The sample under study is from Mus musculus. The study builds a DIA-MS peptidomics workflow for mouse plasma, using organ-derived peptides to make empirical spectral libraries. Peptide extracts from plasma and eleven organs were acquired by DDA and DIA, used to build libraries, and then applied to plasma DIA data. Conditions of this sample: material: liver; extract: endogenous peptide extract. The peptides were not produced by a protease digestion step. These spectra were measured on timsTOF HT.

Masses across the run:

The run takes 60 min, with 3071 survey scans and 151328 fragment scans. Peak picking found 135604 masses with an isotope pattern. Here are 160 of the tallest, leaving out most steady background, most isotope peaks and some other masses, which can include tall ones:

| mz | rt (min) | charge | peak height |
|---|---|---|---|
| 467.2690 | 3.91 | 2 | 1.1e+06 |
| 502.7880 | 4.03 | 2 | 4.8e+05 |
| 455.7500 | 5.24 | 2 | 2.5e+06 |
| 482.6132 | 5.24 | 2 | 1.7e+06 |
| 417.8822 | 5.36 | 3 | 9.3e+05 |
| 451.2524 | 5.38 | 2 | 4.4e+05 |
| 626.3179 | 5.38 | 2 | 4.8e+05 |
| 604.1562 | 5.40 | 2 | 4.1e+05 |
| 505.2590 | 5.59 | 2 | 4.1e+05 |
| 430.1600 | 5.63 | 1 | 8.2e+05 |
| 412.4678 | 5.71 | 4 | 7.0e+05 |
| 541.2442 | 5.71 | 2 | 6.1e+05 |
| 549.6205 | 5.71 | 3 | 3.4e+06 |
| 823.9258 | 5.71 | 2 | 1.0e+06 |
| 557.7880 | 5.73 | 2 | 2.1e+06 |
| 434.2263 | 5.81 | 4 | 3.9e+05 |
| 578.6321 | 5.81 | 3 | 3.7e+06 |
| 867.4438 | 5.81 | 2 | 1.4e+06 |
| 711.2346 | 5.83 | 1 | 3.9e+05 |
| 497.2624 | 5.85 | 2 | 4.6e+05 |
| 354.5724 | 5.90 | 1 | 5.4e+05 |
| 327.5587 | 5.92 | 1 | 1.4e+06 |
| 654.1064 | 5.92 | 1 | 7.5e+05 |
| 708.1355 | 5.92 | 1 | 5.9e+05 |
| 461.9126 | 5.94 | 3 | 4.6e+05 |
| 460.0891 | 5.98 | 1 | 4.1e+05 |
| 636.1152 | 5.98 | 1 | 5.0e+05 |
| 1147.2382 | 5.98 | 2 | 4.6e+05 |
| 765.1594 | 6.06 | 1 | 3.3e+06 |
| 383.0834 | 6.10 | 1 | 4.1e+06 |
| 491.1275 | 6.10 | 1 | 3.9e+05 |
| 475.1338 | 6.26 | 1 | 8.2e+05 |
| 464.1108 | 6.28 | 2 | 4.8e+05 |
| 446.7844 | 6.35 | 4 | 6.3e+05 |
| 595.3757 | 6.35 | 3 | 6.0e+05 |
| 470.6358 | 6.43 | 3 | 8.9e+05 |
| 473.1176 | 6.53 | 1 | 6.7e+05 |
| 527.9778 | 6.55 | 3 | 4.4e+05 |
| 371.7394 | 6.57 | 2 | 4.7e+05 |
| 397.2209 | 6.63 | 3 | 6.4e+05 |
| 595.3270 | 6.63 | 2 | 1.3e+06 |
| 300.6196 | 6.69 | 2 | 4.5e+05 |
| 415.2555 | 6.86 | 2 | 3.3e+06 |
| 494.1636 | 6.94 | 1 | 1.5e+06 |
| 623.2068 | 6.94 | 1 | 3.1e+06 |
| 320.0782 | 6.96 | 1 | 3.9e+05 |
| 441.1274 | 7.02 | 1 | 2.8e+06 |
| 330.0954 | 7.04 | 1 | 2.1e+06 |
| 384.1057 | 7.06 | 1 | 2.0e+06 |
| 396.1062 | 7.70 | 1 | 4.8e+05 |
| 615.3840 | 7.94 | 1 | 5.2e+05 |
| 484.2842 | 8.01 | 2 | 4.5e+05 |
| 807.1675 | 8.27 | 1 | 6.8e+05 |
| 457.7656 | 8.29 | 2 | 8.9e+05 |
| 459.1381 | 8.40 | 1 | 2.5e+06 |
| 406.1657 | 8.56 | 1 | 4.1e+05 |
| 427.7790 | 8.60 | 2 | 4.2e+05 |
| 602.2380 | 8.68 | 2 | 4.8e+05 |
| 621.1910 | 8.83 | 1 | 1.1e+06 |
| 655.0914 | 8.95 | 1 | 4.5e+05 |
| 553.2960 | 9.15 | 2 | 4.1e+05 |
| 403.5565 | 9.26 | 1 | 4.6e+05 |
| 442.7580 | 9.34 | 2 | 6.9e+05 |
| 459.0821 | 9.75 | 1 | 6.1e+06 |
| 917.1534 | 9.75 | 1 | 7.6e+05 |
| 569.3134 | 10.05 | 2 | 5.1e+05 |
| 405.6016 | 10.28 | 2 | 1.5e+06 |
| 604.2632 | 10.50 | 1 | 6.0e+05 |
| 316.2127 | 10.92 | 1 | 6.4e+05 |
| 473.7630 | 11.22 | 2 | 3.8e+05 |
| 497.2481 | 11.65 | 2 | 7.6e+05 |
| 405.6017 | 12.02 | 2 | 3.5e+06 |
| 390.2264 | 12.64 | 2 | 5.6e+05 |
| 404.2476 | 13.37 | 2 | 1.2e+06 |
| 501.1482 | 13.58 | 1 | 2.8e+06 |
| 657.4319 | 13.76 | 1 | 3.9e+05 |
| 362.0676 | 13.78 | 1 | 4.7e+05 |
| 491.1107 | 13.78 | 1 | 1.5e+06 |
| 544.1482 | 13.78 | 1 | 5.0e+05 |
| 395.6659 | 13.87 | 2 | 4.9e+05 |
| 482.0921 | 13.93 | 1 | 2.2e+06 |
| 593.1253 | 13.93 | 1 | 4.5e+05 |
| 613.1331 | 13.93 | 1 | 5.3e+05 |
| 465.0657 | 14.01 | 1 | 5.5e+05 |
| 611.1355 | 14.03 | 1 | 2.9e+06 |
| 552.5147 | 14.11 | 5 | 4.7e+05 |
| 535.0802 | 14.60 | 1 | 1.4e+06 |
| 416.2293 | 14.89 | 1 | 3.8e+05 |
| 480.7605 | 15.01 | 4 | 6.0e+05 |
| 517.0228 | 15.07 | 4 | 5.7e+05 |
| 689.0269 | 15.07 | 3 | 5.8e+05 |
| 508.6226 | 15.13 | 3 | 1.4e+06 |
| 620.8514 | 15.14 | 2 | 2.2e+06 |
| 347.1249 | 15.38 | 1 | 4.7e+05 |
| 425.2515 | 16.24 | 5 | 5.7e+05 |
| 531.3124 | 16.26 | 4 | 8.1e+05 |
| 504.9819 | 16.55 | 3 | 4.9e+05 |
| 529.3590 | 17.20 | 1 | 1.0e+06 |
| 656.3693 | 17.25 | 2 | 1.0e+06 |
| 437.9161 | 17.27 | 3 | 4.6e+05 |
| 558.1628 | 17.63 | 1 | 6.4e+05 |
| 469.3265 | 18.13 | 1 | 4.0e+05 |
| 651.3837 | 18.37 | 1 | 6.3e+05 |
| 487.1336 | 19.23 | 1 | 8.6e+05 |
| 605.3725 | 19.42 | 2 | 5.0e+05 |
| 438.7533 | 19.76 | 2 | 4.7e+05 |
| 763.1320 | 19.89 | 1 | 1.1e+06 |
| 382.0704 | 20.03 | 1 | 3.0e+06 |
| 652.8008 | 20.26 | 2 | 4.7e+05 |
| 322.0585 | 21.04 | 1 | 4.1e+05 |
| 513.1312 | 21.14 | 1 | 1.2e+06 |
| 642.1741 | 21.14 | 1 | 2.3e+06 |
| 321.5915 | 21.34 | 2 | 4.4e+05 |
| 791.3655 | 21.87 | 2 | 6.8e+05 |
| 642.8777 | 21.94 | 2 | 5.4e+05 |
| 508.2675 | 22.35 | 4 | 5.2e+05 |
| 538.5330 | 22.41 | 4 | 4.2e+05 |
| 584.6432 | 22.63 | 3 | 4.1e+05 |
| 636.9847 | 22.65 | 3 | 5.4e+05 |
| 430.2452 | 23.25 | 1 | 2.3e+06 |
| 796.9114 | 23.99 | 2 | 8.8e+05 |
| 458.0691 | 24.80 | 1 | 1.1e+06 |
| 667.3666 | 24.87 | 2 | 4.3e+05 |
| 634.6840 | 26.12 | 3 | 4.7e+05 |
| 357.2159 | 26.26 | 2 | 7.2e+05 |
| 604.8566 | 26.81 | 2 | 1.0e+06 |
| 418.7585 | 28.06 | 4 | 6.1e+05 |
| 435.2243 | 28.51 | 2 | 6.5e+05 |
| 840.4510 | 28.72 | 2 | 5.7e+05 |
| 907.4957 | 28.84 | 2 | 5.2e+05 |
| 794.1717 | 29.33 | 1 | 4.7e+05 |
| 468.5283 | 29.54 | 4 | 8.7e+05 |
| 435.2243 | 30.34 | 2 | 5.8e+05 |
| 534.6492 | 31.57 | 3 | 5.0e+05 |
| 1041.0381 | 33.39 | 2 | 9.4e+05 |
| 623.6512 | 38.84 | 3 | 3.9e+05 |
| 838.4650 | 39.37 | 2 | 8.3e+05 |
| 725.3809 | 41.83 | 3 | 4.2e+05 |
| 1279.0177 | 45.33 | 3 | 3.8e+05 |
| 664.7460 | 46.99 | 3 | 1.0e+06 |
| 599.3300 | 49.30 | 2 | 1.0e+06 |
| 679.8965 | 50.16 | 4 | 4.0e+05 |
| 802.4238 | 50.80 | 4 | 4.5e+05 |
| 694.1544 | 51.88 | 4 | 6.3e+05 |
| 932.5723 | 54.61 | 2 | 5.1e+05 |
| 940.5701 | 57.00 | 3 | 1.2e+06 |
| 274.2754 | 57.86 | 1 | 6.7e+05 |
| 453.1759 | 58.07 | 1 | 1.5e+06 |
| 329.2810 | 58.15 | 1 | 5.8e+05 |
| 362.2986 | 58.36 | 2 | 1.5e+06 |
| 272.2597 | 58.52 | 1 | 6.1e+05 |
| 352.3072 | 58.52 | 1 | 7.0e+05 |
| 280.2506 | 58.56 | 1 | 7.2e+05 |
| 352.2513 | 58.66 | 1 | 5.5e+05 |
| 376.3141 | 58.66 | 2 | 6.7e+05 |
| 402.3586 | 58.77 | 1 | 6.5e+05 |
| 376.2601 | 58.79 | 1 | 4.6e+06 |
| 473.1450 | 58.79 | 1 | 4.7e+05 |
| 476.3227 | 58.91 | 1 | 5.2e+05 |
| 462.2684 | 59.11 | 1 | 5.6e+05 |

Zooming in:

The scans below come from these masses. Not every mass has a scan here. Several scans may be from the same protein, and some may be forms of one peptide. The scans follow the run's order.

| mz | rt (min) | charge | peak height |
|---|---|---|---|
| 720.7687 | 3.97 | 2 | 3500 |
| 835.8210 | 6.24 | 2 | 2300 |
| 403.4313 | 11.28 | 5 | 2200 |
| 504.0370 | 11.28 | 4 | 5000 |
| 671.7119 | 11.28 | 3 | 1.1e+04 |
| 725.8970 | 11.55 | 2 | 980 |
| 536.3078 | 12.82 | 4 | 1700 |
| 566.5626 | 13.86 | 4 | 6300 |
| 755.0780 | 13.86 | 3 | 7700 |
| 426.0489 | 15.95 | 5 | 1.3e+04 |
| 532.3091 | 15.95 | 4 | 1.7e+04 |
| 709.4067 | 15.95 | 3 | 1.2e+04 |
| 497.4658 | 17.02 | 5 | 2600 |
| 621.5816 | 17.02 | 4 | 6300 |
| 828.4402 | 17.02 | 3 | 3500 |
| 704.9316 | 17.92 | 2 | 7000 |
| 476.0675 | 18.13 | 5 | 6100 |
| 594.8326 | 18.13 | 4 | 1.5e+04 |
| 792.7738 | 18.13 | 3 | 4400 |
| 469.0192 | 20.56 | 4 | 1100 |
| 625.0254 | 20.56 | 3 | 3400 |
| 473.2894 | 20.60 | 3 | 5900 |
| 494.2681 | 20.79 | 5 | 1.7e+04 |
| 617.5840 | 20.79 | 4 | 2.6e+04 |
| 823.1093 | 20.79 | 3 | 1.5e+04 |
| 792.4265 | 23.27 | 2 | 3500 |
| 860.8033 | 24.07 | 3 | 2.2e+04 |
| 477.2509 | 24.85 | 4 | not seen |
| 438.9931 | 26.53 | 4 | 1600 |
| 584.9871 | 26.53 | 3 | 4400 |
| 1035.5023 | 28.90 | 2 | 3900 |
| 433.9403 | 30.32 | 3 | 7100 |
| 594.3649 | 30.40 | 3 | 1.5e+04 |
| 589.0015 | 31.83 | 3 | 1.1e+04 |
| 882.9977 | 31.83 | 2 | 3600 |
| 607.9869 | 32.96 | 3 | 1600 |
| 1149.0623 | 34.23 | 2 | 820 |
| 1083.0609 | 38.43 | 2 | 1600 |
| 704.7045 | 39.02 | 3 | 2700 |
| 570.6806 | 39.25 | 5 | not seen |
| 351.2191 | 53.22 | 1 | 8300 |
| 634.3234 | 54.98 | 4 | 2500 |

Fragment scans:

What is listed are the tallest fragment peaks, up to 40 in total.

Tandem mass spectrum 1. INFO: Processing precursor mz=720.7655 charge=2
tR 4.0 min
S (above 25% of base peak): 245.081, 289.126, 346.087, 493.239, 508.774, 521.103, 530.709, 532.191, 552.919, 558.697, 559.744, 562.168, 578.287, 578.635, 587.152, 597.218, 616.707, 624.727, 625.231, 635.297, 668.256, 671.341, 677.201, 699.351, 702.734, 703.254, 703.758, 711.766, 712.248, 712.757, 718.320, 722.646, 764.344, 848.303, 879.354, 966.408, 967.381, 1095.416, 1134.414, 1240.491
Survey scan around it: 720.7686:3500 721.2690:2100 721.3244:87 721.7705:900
Peaks accounted for: 346.087 [b3], 532.191 [b9 2+], 558.697 [b10-H2O 2+], 562.168 [b5], 597.218 [y11-NH3 2+], 624.727 [b11 2+], 625.231 [b11 2+ iso1], 635.297 [y6], 668.256 [b12 2+], 677.201 [b6], 711.766 [precursor-H2O 2+], 712.248 [precursor-NH3 2+], 764.344 [y7], 879.354 [y8], 966.408 [y9], 1134.414 [b10]
Candidates:
  DDDESDEKEANSS, probability 99%

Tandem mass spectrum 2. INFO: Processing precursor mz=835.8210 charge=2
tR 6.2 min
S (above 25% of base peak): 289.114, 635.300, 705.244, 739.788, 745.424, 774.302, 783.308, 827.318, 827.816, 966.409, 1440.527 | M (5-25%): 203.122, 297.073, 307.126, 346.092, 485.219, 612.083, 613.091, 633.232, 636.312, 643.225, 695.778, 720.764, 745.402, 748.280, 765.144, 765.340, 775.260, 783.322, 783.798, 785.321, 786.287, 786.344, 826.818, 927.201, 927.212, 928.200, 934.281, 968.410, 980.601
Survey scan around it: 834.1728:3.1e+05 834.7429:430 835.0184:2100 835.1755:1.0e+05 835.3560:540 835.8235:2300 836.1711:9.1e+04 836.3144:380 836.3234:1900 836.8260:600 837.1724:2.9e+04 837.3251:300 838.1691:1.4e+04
Compared with scan 1, this peptide measures about 230.11 Da heavier. Shared peaks include scan 1's y6 and y9. Moved by the same mass, divided by the ion's charge: scan 1's b11 2+ to 739.788 (b13 2+ here), b12 2+ to 783.308 (b14 2+ here).
Peaks accounted for: 203.122 [a2], 289.114 [y3-H2O], 307.126 [y3], 346.092 [internal-DDD], 635.300 [y6], 705.244 [b6], 720.764 [y13 2+], 739.788 [b13 2+], 774.302 [b14-H2O 2+], 783.308 [b14 2+], 786.287 [y14 2+], 826.818 [precursor-H2O 2+], 827.318 [precursor-NH3 2+], 827.816 [precursor-NH3 2+ iso1], 966.409 [y9], 1440.527 [y13]
Candidates:
  VMDDDESDEKEANSS, probability 99%

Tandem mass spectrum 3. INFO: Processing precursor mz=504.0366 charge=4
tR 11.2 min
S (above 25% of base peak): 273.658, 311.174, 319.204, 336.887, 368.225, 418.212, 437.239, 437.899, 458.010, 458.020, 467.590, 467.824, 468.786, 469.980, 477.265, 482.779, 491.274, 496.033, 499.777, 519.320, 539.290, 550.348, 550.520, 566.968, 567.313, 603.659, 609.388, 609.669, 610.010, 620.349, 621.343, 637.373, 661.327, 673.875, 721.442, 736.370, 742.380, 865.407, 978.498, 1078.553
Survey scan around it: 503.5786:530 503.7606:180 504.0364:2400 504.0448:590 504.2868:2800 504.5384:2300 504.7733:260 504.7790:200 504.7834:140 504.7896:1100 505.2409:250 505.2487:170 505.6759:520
Peaks accounted for: 273.658 [y5-H2O 2+], 311.174 [y6 2+], 368.225 [b4-H2O], 418.212 [internal-GTKM], 468.786 [b9 2+], 499.777 [precursor-NH3 4+], 539.290 [y10 2+], 566.968 [y16 3+], 609.669 [y17 3+], 621.343 [y6], 736.370 [y7], 865.407 [y8], 978.498 [y9]
Candidates:
  SVKAKTAHIVLEDGTKMKG, probability 90%

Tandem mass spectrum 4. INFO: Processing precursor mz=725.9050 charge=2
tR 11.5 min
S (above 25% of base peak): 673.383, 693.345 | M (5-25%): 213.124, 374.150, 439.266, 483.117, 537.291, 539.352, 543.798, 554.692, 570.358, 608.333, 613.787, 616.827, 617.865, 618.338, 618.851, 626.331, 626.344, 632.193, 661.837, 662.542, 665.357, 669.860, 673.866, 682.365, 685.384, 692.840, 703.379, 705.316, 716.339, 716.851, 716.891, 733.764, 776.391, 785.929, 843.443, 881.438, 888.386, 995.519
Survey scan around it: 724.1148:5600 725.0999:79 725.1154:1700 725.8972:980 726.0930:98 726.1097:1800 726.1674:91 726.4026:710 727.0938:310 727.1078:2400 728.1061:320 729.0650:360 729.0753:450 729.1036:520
Peaks accounted for: 439.266 [b4-H2O], 543.798 [b10-H2O 2+], 570.358 [b5], 608.333 [b11-NH3 2+], 616.827 [b11 2+], 626.331 [y11 2+], 673.383 [b12 2+], 716.891 [precursor-H2O 2+], 881.438 [y8]
Candidates:
  KAKEIGFSDKQIS, probability 90%

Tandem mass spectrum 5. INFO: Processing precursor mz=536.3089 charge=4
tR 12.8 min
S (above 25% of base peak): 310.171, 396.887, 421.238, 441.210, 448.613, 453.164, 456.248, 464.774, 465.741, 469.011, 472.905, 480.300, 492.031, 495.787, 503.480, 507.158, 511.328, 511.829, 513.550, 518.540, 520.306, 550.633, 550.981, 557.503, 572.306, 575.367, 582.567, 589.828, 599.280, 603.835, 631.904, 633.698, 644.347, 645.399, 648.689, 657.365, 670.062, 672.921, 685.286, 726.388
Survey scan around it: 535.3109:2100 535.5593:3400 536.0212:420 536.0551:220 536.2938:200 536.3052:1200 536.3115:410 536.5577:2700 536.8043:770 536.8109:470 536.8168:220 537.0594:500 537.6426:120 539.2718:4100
Peaks accounted for: 310.171 [y6-H2O 2+], 441.210 [y8 2+], 520.306 [precursor-CH4SO 4+], 572.306 [y16 3+], 603.835 [y11 2+]
Candidates:
  LSVKAKTAHIVLEDGTKM(+15.99)KG, probability 55%
  AQQKAKTSTKAHSAKKVSATA, probability 5%
Different peptides fit this precursor.

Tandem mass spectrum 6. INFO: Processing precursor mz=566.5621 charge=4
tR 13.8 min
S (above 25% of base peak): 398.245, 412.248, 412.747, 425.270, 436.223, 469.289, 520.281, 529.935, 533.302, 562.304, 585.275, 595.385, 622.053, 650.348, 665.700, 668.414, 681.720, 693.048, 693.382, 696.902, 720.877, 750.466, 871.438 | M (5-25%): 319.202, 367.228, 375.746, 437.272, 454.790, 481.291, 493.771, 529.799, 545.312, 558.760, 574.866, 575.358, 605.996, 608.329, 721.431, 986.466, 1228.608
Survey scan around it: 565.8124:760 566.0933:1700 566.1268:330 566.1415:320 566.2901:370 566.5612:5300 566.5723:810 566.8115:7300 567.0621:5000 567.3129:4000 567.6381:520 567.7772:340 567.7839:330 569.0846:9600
Against scan 3, the neutral mass is about 250.10 Da heavier. Shifted by that mass, divided by the ion's charge: that scan's y6 to 871.438 (y8 here), y6 2+ to 436.223 (y8 2+ here), y7 to 986.466 (y9 here), y9 to 1228.608 (y11 here), y16 3+ to 650.348 (y18 3+ here).
Peaks accounted for: 412.248 [b8 2+], 436.223 [y8 2+], 562.304 [precursor-NH3 4+], 574.866 [b11 2+], 585.275 [y5], 650.348 [y18 3+], 668.414 [b7-H2O], 693.048 [y19 3+], 696.902 [b13 2+], 720.877 [y13 2+], 871.438 [y8], 986.466 [y9], 1228.608 [y11]
Candidates:
  SVKAKTAHIVLEDGTKMKGYS, probability 90%

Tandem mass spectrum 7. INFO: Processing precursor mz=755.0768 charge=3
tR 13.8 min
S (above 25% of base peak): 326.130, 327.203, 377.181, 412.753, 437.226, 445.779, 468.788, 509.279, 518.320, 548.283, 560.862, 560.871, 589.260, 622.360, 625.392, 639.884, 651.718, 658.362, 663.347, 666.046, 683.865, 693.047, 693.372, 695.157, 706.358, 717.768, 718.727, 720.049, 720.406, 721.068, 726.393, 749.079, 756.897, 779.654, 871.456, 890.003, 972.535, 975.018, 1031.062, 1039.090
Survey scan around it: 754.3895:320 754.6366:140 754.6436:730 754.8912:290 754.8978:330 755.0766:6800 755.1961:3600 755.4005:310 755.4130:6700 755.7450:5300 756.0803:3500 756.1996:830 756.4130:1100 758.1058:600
Peaks accounted for: 326.130 [y3], 468.788 [b9 2+], 518.320 [b10 2+], 693.047 [y19 3+], 749.079 [precursor-H2O 3+], 975.018 [y18 2+]
Candidates:
  SVKAKTAHIVLEDGTKMKGYS, probability 60%

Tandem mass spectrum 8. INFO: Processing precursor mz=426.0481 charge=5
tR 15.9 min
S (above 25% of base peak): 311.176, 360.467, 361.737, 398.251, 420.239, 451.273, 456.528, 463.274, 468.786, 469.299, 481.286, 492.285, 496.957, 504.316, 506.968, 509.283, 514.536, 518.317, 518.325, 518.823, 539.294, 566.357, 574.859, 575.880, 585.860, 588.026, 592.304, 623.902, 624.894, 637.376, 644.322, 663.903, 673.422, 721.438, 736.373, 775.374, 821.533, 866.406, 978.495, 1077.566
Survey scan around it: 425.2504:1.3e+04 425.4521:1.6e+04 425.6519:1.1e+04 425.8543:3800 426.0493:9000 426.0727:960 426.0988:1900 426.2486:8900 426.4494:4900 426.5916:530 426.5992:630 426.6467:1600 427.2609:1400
Against scan 3, this peptide measures about 113.09 Da heavier. The peaks in common include that scan's y6 2+, y7, y9 and y10 2+.
Peaks accounted for: 311.176 [y6 2+], 463.274 [y4], 468.786 [b9 2+], 539.294 [y10 2+], 566.357 [b11-NH3 2+], 574.859 [b11 2+], 736.373 [y7], 978.495 [y9], 1077.566 [y10]
Candidates:
  LSVKAKTAHIVLEDGTKMKG, probability 90%

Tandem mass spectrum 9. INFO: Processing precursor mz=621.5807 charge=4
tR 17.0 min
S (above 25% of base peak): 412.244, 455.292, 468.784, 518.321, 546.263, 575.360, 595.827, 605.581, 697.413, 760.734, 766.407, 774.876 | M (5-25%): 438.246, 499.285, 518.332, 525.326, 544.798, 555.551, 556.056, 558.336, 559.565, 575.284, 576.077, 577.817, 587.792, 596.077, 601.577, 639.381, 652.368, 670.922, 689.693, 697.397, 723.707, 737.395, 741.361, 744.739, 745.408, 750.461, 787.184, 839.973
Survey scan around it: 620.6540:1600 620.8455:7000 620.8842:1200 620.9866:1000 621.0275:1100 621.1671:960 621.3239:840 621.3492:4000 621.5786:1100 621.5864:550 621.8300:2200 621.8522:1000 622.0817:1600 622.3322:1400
Compared with scan 6, this peptide measures about 220.07 Da heavier. Recurring here: that scan's b8 2+. Moved by the same mass, divided by the ion's charge: that scan's y8 2+ to 546.263 (y10 2+ here), y18 3+ to 723.707 (y20 3+ here), y19 3+ to 766.407 (y21 3+ here).
Peaks accounted for: 412.244 [b8 2+], 438.246 [internal-KTAH], 468.784 [b9 2+], 518.321 [b10 2+], 546.263 [y10 2+], 605.581 [precursor-CH4SO 4+], 639.381 [b12 2+], 723.707 [y20 3+], 741.361 [y7-CH4SO], 766.407 [y21 3+], 839.973 [b16 2+]
Candidates:
  SVKAKTAHIVLEDGTKM(+15.99)KGYSFG, probability 90%

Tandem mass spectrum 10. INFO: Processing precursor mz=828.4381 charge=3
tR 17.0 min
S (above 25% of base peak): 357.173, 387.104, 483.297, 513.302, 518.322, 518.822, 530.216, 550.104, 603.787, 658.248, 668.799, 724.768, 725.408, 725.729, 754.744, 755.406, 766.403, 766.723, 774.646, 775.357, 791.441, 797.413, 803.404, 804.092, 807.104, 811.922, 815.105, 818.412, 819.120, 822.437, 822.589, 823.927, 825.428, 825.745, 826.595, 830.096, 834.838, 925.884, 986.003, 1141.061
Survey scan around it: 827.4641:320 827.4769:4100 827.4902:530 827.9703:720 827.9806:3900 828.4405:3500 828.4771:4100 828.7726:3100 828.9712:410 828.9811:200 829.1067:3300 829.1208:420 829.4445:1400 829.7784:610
Peaks accounted for: 518.322 [b10 2+], 530.216 [y5], 603.787 [y11 2+], 725.408 [b14 2+], 766.403 [y21 3+], 807.104 [precursor-CH4SO 3+], 822.437 [precursor-H2O 3+]
Candidates:
  SVKAKTAHIVLEDGTKM(+15.99)KGYSFG, probability 60%

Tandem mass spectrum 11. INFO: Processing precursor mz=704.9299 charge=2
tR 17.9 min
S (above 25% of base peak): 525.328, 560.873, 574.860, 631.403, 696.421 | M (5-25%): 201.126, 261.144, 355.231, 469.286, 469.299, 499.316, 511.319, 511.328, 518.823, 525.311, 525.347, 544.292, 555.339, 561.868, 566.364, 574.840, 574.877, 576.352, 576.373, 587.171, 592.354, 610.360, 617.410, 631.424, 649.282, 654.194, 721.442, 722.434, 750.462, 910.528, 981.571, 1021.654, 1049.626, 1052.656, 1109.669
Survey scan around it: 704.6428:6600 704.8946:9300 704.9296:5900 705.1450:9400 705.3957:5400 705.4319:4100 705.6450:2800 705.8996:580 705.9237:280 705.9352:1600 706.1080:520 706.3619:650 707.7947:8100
Peaks accounted for: 201.126 [b2], 261.144 [y2], 499.316 [b5], 525.328 [b10 2+], 555.339 [y10 2+], 574.860 [b11 2+], 592.354 [y5-H2O], 610.360 [y5], 631.403 [b12 2+], 696.421 [precursor-NH3 2+], 910.528 [y8], 981.571 [y9], 1021.654 [a10], 1049.626 [b10], 1109.669 [y10]
Candidates:
  LSVKAKTAHIVLE, probability 99%

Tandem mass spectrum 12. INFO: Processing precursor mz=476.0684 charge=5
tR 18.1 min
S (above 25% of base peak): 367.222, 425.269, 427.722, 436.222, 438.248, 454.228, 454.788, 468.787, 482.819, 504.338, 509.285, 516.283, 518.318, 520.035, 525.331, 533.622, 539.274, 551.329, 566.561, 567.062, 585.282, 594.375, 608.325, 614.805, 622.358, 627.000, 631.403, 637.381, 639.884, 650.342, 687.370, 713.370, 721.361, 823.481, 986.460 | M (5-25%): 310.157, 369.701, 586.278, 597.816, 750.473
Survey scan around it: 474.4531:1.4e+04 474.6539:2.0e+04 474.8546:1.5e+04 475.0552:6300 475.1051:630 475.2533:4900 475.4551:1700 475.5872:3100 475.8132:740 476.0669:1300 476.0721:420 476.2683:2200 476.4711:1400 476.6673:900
Relative to scan 6, the neutral mass is about 113.09 Da heavier. The peaks in common include scan 6's y8 2+, y9 and y18 3+. Shifted by that mass, divided by the ion's charge: scan 6's b8 2+ to 468.787 (b9 2+ here), b11 2+ to 631.403 (b12 2+ here).
Peaks accounted for: 436.222 [y8 2+], 438.248 [internal-KTAH], 454.228 [y4], 468.787 [b9 2+], 525.331 [b10 2+], 614.805 [y11 2+], 631.403 [b12 2+], 650.342 [y18 3+], 713.370 [y6], 823.481 [b16-H2O 2+], 986.460 [y9]
Candidates:
  LSVKAKTAHIVLEDGTKMKGYS, probability 90%

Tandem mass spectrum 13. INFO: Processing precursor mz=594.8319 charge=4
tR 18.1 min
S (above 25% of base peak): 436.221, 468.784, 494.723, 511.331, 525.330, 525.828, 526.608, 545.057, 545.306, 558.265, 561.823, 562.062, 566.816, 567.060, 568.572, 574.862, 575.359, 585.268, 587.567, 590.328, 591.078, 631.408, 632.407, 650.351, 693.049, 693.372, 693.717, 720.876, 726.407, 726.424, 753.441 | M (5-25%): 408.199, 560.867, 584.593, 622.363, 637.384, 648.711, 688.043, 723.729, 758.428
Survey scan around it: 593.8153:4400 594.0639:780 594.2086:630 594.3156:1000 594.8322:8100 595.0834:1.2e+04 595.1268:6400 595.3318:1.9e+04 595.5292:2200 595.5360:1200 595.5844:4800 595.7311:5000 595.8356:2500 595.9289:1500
The same neutral mass as scan 12, at another charge and at about the same time. Shared peaks include that scan's b9 2+, b10 2+, b12 2+, y8 2+ and y18 3+.
Peaks accounted for: 436.221 [y8 2+], 468.784 [b9 2+], 525.330 [b10 2+], 525.828 [b10 2+ iso1], 526.608 [y14 3+], 558.265 [y10 2+], 574.862 [b11 2+], 575.359 [b11 2+ iso1], 585.268 [y5], 590.328 [precursor-H2O 4+], 631.408 [b12 2+], 650.351 [y18 3+], 693.049 [y19 3+], 720.876 [y13 2+], 753.441 [b14 2+]
Candidates:
  LSVKAKTAHIVLEDGTKMKGYS, probability 90%

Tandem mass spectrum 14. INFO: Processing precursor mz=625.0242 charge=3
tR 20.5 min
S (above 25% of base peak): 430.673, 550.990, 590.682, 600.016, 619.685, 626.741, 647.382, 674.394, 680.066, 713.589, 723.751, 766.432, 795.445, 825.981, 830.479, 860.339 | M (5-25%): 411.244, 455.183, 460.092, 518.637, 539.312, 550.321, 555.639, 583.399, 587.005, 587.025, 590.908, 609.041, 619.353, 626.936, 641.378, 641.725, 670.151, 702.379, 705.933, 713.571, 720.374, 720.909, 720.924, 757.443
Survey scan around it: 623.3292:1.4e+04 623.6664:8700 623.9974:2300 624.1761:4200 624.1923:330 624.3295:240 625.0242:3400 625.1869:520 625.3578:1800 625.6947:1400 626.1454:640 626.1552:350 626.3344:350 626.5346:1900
Peaks accounted for: 583.399 [b5], 619.353 [precursor-NH3 3+], 647.382 [b11-H2O 2+], 702.379 [y12 2+], 720.909 [b12 2+], 766.432 [y13 2+], 825.981 [b14 2+], 830.479 [y14 2+]
Candidates:
  NVKKILESDRKEPLFG, probability 90%

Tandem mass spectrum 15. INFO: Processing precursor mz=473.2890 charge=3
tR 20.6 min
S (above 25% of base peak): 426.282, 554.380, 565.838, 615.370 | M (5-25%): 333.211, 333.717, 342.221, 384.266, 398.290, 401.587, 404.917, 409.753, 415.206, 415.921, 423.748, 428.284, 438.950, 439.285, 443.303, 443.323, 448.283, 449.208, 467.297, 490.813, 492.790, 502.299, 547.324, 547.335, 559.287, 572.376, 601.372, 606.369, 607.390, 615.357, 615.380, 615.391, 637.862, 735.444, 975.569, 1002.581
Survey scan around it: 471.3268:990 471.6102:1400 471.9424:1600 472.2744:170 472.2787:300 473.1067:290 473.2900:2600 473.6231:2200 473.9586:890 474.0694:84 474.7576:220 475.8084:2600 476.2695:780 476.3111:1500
Peaks accounted for: 333.211 [b6-H2O 2+], 398.290 [a4], 423.748 [b7 2+], 426.282 [b4], 449.208 [internal-EYGV], 492.790 [b9-H2O 2+], 554.380 [b5], 565.838 [b10 2+], 572.376 [y6], 606.369 [b11-H2O 2+], 615.370 [b11 2+], 735.444 [y7], 975.569 [y9-NH3], 1002.581 [b9]
Candidates:
  RGVLKEYGVKVLG, probability 99%

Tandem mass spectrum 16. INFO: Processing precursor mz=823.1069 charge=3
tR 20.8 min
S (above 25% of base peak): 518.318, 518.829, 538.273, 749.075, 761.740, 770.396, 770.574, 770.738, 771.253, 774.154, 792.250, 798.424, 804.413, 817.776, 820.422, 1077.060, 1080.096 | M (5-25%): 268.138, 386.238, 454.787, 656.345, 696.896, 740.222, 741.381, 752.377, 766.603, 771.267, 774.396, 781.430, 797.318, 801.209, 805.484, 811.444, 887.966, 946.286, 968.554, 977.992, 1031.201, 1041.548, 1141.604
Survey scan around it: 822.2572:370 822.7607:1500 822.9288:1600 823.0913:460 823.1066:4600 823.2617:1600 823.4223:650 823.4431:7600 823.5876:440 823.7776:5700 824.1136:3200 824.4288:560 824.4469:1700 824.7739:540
Peaks accounted for: 386.238 [b4], 518.318 [b10 2+], 538.273 [y10 2+], 696.896 [b13 2+], 1041.548 [y19 2+], 1077.060 [y20 2+]
Candidates:
  SVKAKTAHIVLEDGTKMKGYSFG, probability 60%

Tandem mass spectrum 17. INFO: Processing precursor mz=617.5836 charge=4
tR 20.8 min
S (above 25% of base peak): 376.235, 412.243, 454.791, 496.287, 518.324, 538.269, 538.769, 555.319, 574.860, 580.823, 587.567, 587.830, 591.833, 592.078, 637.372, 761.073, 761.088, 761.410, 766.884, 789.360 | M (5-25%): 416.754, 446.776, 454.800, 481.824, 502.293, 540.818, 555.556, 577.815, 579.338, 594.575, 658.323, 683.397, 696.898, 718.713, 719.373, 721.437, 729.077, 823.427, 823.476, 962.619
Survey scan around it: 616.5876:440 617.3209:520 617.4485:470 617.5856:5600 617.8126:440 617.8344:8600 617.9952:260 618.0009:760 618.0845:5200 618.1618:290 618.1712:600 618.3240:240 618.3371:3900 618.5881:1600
Relative to scan 9, this peptide measures about 15.99 Da lighter. The peaks in common include that scan's b8 2+ and b10 2+. Moved by the same mass, divided by the ion's charge: scan 9's y10 2+ to 538.269, y21 3+ to 761.073.
Peaks accounted for: 412.243 [b8 2+], 518.324 [b10 2+], 538.269 [y10 2+], 574.860 [b11 2+], 658.323 [y6], 696.898 [b13 2+], 761.073 [y21 3+], 761.410 [y21 3+ iso1], 789.360 [y7], 823.476 [b8]
Candidates:
  SVKAKTAHIVLEDGTKMKGYSFG, probability 90%

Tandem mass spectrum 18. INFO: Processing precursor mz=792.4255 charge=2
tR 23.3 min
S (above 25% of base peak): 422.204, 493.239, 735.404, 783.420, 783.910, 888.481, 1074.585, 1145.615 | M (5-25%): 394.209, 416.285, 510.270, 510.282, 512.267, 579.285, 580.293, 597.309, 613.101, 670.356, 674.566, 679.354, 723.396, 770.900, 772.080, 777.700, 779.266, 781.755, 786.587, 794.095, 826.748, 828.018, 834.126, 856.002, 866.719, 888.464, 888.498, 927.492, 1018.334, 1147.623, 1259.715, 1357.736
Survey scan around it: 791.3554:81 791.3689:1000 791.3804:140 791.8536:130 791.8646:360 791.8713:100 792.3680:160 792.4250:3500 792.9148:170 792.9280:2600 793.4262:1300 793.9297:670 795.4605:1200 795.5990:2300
Peaks accounted for: 416.285 [y4], 422.204 [b4-NH3], 493.239 [b5-NH3], 510.270 [b5], 579.285 [b6-H2O], 597.309 [b6], 679.354 [b7-NH3], 735.404 [y14 2+], 783.420 [precursor-H2O 2+], 783.910 [precursor-NH3 2+], 888.481 [y8], 1074.585 [y10], 1145.615 [y11]
Candidates:
  NPNIASVQTNEVGLK, probability 90%

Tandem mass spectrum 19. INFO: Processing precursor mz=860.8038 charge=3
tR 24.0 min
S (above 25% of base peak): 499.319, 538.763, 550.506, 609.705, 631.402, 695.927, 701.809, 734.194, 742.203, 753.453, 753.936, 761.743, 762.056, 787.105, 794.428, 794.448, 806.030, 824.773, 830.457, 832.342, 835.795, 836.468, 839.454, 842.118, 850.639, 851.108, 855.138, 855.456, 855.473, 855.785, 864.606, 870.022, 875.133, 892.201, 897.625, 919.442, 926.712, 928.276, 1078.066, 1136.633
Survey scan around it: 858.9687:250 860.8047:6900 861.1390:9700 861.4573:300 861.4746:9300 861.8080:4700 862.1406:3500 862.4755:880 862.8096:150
Peaks accounted for: 499.319 [b5], 631.402 [b12 2+], 695.927 [b13 2+], 855.138 [precursor-NH3 3+], 855.473 [precursor-NH3 3+ iso1]
Candidates:
  LSVKAKTAHIVLEDGTKMKGYSFG, probability 60%

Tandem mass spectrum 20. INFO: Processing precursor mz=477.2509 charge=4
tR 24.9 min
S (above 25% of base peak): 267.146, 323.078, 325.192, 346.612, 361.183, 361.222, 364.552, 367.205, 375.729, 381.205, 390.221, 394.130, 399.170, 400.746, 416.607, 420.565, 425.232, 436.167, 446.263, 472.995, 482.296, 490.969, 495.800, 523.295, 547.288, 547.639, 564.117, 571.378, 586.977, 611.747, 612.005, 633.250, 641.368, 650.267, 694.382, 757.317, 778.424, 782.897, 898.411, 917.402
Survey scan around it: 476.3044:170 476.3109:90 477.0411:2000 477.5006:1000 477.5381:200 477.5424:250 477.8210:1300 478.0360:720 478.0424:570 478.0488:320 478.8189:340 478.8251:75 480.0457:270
Peaks accounted for: 325.192 [b3-NH3], 381.205 [b7-NH3 2+], 446.263 [b8 2+], 472.995 [precursor-NH3 4+], 495.800 [b9 2+], 547.288 [b14 3+], 633.250 [y5], 641.368 [b6], 650.267 [internal-PWNHD], 694.382 [b12 2+], 778.424 [b7]
Candidates:
  KRGAEVHLVPWNHDFT, probability 90%

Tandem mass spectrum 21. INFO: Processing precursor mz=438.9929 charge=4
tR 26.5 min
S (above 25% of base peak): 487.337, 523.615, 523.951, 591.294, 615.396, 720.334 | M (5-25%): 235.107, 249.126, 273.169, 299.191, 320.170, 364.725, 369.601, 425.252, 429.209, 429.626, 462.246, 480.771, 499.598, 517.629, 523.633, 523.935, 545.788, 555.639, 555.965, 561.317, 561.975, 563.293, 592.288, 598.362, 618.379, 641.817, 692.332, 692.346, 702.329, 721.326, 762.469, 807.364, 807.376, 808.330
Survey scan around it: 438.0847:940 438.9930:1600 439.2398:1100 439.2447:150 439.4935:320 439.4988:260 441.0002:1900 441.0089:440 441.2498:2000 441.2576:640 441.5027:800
Peaks accounted for: 425.252 [y7 2+], 462.246 [internal-GRTF], 480.771 [y8-H2O 2+], 487.337 [y4], 523.615 [y13 3+], 523.951 [y13 3+ iso1], 545.788 [y9-NH3 2+], 598.362 [y5-NH3], 615.396 [y5], 762.469 [y6]
Candidates:
  AIGRTFEESFQKALR, probability 90%

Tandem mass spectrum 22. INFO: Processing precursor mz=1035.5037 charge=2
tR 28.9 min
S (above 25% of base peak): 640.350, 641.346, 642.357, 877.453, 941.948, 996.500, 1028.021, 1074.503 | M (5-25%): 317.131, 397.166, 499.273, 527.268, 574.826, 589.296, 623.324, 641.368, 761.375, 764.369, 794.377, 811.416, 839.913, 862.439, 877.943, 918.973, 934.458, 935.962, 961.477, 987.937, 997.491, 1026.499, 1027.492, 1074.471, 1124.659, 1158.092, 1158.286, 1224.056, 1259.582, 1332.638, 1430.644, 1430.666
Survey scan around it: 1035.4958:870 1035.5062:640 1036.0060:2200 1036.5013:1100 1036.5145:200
Peaks accounted for: 317.131 [b3], 499.273 [a5], 527.268 [b5], 589.296 [y5], 623.324 [b6-NH3], 640.350 [b6], 761.375 [y7], 794.377 [b8-NH3], 811.416 [b8], 862.439 [y8], 877.453 [y18 2+], 934.458 [y19 2+], 961.477 [y20-NH3 2+], 996.500 [b11], 1026.499 [precursor-H2O 2+], 1074.503 [y10], 1259.582 [y13], 1430.644 [y15]
Candidates:
  MANPIIGNGGAPDTTARDELG, probability 90%

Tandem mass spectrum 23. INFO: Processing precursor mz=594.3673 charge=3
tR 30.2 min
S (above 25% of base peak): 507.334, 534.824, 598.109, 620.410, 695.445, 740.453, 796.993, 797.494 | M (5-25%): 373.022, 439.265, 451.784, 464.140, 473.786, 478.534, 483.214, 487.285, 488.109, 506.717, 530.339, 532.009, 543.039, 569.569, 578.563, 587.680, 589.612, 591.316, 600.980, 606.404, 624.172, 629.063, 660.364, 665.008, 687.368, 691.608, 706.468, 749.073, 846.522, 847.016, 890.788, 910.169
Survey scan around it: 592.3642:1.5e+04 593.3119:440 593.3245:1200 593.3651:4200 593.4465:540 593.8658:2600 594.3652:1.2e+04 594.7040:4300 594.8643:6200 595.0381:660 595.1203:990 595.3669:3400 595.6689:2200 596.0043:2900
Peaks accounted for: 487.285 [b10 2+], 534.824 [b11-H2O 2+], 695.445 [y7], 740.453 [b15 2+], 796.993 [b16 2+], 797.494 [b16 2+ iso1], 846.522 [b17 2+], 847.016 [b17 2+ iso1]
Candidates:
  KGKGTTITSVLPKPALVA, probability 90%

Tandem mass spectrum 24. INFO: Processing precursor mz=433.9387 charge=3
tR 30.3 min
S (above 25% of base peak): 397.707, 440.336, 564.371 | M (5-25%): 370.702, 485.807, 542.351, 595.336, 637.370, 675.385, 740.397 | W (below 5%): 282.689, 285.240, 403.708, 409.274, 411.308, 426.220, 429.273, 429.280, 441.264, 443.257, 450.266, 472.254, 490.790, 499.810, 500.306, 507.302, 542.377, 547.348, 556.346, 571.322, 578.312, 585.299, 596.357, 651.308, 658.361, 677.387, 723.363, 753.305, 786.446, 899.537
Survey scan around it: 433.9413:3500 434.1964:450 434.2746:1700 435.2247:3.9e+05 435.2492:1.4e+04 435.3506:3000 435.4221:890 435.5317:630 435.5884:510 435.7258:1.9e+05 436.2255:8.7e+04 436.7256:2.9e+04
Peaks accounted for: 443.257 [b8 2+], 472.254 [b4], 490.790 [b9-H2O 2+], 499.810 [b9 2+], 547.348 [b10-H2O 2+], 556.346 [b10 2+], 571.322 [b5], 658.361 [b6], 786.446 [b7]
Candidates:
  SRVEVSKVLILG, probability 90%

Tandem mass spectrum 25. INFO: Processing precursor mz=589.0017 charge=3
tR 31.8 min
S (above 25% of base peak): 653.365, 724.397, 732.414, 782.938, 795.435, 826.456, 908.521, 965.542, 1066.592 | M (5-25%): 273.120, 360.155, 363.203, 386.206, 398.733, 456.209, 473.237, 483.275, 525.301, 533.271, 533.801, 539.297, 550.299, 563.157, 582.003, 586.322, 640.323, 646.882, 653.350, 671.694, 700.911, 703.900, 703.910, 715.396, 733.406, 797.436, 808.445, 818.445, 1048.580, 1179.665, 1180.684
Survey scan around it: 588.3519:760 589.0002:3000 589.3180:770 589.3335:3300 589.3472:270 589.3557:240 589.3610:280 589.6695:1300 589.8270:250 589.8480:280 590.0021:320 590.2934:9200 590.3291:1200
Peaks accounted for: 273.120 [internal-TGN], 386.206 [internal-TGNI], 456.209 [b5-NH3], 473.237 [b5], 483.275 [y10 2+], 525.301 [y4], 533.801 [y11 2+], 586.322 [b6], 646.882 [y13 2+], 653.365 [y6], 703.900 [y14 2+], 724.397 [y7], 732.414 [y15 2+], 782.938 [y16 2+], 795.435 [y8], 826.456 [y17 2+], 908.521 [y9], 965.542 [y10], 1048.580 [y11-H2O], 1066.592 [y11], 1179.665 [y12]
Candidates:
  ISTGNIITGLAAGAKSYK, probability 99%

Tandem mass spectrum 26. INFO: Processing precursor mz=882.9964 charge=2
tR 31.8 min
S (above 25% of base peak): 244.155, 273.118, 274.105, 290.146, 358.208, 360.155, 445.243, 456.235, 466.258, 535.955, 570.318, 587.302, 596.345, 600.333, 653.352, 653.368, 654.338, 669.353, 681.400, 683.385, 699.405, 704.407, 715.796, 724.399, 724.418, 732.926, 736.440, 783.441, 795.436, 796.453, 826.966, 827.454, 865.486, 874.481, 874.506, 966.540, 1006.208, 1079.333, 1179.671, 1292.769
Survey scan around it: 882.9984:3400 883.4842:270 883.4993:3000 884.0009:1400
Same neutral mass as scan 25, in a different charge state and at about the same time. Recurring here: that scan's y6, y7, y8 and y12.
Peaks accounted for: 273.118 [internal-TGN], 360.155 [internal-STGN], 596.345 [y5], 653.368 [y6], 681.400 [b7-H2O], 699.405 [b7], 724.399 [y7], 795.436 [y8], 874.481 [precursor-NH3 2+], 1179.671 [y12], 1292.769 [y13]
Candidates:
  ISTGNIITGLAAGAKSYK, probability 90%

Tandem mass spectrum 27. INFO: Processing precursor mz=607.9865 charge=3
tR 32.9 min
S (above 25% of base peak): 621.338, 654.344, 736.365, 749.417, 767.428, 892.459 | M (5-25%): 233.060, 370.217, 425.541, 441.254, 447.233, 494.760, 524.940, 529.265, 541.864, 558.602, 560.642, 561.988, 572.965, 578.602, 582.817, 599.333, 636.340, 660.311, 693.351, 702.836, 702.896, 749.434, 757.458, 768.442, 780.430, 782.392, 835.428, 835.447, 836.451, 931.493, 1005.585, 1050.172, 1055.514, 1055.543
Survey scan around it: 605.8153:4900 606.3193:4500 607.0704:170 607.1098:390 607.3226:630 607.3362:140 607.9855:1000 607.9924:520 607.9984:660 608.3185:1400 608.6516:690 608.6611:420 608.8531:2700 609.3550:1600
Peaks accounted for: 621.338 [y5], 636.340 [b6-H2O], 654.344 [b6], 736.365 [y6], 749.417 [b7-H2O], 767.428 [b7], 835.428 [y7], 892.459 [y8], 1055.514 [y9]
Candidates:
  EEKVPAIYGVDTRMLT, probability 90%

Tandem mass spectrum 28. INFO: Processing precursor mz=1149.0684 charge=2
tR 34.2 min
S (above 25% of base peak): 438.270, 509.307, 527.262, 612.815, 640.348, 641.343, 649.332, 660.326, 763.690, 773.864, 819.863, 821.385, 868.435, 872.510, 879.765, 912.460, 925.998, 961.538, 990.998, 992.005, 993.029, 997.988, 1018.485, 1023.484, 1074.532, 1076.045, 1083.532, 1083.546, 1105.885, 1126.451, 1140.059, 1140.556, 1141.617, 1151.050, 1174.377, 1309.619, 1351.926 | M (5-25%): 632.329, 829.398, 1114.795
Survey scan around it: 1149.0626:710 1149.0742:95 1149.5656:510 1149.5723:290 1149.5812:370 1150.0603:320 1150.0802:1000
Compared with scan 22, the neutral mass is about 227.13 Da heavier. Shared peaks include that scan's b5 and b6. Moved by the same mass, divided by the ion's charge: that scan's y18 2+ to 990.998 (y20 2+ here).
Peaks accounted for: 438.270 [internal-NPII], 527.262 [b5], 640.348 [b6], 660.326 [y6], 829.398 [y17 2+], 868.435 [b9], 990.998 [y20 2+], 997.988 [b20 2+], 1074.532 [b22-NH3 2+], 1083.546 [y22 2+], 1140.059 [precursor-H2O 2+], 1140.556 [precursor-NH3 2+], 1309.619 [b14]
Candidates:
  MANPIIGNGGAPDTTARDELGLN, probability 90%

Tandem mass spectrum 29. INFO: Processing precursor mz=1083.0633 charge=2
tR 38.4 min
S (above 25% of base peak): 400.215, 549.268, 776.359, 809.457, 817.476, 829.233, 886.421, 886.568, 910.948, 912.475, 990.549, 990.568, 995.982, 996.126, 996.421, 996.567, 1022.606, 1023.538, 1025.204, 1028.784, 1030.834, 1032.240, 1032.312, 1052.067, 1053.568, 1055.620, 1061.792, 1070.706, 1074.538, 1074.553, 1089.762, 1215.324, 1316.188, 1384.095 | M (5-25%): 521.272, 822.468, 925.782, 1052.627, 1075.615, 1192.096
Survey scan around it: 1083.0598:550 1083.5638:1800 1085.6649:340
Peaks accounted for: 521.272 [a6], 549.268 [b6], 822.468 [y7], 990.568 [y9], 1023.538 [b20 2+], 1074.553 [precursor-NH3 2+]
Candidates:
  TGLGGYPEALTDPAYKGQILT, probability 60%

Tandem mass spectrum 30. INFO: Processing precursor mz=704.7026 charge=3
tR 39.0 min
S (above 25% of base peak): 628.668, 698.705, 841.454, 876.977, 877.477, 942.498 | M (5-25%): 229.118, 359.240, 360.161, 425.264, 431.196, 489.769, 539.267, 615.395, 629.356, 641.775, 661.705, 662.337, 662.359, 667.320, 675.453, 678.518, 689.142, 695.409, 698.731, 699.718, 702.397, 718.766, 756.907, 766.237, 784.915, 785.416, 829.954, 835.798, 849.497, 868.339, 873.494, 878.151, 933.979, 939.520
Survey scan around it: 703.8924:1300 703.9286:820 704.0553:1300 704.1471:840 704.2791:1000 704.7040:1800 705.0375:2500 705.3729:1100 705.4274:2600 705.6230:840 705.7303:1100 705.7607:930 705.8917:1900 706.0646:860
Peaks accounted for: 229.118 [b2], 359.240 [y3], 360.161 [b3], 431.196 [b4], 489.769 [y8 2+], 615.395 [y5], 628.668 [y16 3+], 667.320 [b12-NH3 2+], 698.705 [precursor-H2O 3+], 784.915 [y13 2+], 785.416 [y13 2+ iso1], 841.454 [y14 2+], 849.497 [y7], 876.977 [y15 2+], 877.477 [y15 2+ iso1], 933.979 [y16-NH3 2+], 942.498 [y16 2+]
Candidates:
  EVMAIGRTFEESFQKALR, probability 90%

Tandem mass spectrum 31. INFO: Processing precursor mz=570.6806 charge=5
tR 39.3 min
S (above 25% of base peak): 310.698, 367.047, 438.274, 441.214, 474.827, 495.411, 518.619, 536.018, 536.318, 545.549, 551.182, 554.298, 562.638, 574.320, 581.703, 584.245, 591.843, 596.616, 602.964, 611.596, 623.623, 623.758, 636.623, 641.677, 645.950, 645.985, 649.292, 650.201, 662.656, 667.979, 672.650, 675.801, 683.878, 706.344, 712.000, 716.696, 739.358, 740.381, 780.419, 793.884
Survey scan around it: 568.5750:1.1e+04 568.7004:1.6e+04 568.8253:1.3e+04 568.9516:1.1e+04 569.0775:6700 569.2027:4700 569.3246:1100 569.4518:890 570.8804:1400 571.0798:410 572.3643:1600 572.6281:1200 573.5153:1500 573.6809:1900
Peaks accounted for: none made
Candidates: unknown

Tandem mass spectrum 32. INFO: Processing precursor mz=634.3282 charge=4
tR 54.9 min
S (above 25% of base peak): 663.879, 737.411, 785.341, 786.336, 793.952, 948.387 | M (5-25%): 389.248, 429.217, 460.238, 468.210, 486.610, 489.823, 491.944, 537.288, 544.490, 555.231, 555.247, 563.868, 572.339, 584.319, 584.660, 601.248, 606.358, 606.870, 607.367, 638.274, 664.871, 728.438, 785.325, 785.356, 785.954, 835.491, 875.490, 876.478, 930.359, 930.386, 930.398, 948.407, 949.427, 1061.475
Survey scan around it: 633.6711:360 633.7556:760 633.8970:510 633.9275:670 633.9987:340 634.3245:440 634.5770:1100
Peaks accounted for: 389.248 [y4], 468.210 [internal-PGPTD], 491.944 [y13 3+], 555.247 [b6], 606.358 [y11 2+], 638.274 [b7-H2O], 663.879 [y12 2+], 737.411 [y13 2+], 785.325 [b8], 793.952 [y14 2+], 875.490 [y15 2+], 930.386 [b9-H2O], 948.387 [b9], 1061.475 [b10]
Candidates:
  SPGPTDTEYLFDSFFSLIKKGKG, probability 90%

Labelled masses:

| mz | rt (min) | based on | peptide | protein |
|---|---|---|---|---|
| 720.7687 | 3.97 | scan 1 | DDDESDEKEANSS | Nfu1 |
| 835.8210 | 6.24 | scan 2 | VMDDDESDEKEANSS | Nfu1 |
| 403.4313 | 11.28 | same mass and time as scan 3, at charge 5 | SVKAKTAHIVLEDGTKMKG | Cps1 |
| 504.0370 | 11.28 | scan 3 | SVKAKTAHIVLEDGTKMKG | Cps1 |
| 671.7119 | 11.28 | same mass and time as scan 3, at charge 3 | SVKAKTAHIVLEDGTKMKG | Cps1 |
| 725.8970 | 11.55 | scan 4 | KAKEIGFSDKQIS | Cps1 |
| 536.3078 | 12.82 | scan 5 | LSVKAKTAHIVLEDGTKM(+15.99)KG (uncertain) | Cps1, if the peptide is right |
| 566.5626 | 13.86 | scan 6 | SVKAKTAHIVLEDGTKMKGYS | Cps1 |
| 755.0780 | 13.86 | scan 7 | SVKAKTAHIVLEDGTKMKGYS (uncertain) | Cps1, if the peptide is right |
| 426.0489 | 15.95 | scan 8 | LSVKAKTAHIVLEDGTKMKG | Cps1 |
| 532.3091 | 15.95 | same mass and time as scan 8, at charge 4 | LSVKAKTAHIVLEDGTKMKG | Cps1 |
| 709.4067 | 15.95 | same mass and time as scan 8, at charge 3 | LSVKAKTAHIVLEDGTKMKG | Cps1 |
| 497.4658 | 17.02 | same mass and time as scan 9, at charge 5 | SVKAKTAHIVLEDGTKM(+15.99)KGYSFG | Cps1 |
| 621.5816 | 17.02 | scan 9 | SVKAKTAHIVLEDGTKM(+15.99)KGYSFG | Cps1 |
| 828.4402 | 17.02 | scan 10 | SVKAKTAHIVLEDGTKM(+15.99)KGYSFG (uncertain) | Cps1, if the peptide is right |
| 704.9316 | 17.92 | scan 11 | LSVKAKTAHIVLE | Cps1 |
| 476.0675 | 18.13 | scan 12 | LSVKAKTAHIVLEDGTKMKGYS | Cps1 |
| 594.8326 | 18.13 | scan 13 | LSVKAKTAHIVLEDGTKMKGYS | Cps1 |
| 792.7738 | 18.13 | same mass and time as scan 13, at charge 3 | LSVKAKTAHIVLEDGTKMKGYS | Cps1 |
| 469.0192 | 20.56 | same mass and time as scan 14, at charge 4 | NVKKILESDRKEPLFG | Cps1 |
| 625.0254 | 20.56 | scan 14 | NVKKILESDRKEPLFG | Cps1 |
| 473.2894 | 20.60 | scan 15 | RGVLKEYGVKVLG | Cps1 |
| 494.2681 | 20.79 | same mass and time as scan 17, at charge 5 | SVKAKTAHIVLEDGTKMKGYSFG | Cps1 |
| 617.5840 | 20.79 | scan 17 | SVKAKTAHIVLEDGTKMKGYSFG | Cps1 |
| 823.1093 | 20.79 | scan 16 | SVKAKTAHIVLEDGTKMKGYSFG (uncertain) | Cps1, if the peptide is right |
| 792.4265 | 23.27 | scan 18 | NPNIASVQTNEVGLK | Cps1 |
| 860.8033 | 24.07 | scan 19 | LSVKAKTAHIVLEDGTKMKGYSFG (uncertain) | Cps1, if the peptide is right |
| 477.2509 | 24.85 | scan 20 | KRGAEVHLVPWNHDFT | Cps1 |
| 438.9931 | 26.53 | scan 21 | AIGRTFEESFQKALR | Cps1 |
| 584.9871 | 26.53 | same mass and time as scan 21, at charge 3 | AIGRTFEESFQKALR | Cps1 |
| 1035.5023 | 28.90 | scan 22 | MANPIIGNGGAPDTTARDELG | Cps1 |
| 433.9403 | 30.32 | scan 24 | SRVEVSKVLILG | Cps1 |
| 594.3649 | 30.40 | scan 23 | KGKGTTITSVLPKPALVA | Cps1 |
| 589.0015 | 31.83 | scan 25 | ISTGNIITGLAAGAKSYK | Cps1 |
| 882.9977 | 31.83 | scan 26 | ISTGNIITGLAAGAKSYK | Cps1 |
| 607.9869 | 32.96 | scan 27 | EEKVPAIYGVDTRMLT | Cps1 |
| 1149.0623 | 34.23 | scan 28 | MANPIIGNGGAPDTTARDELGLN | Cps1 |
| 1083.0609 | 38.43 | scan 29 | TGLGGYPEALTDPAYKGQILT (uncertain) | Cps1, if the peptide is right |
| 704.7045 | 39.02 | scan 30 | EVMAIGRTFEESFQKALR | Cps1 |
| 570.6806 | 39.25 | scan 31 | no label | - |
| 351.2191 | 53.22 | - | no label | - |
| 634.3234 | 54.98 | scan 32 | SPGPTDTEYLFDSFFSLIKKGKG | Cps1 |

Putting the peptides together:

- Scans 1 and 2: 2 peptides of NFU1 iron-sulfur cluster scaffold homolog, mitochondrial (Nfu1, Q9QZ23). These scans cover residues 241-255 of its 255 residues.
- Scans 3, 4, 6, 8, 9, 11, 12, 13, 14, 15, 17, 18, 20, 21, 22, 23, 24, 25, 26, 27, 28, 30 and 32: 20 peptides of Carbamoyl-phosphate synthase [ammonia], mitochondrial (Cps1, Q8C196). These scans cover residues 39-62, 96-118, 155-170, 237-252, 277-310, 381-429, 463-477, 523-535, 797-814 and 906-918 of its 1500 residues. Scans 5, 7, 10, 16, 19 and 29 may belong here too.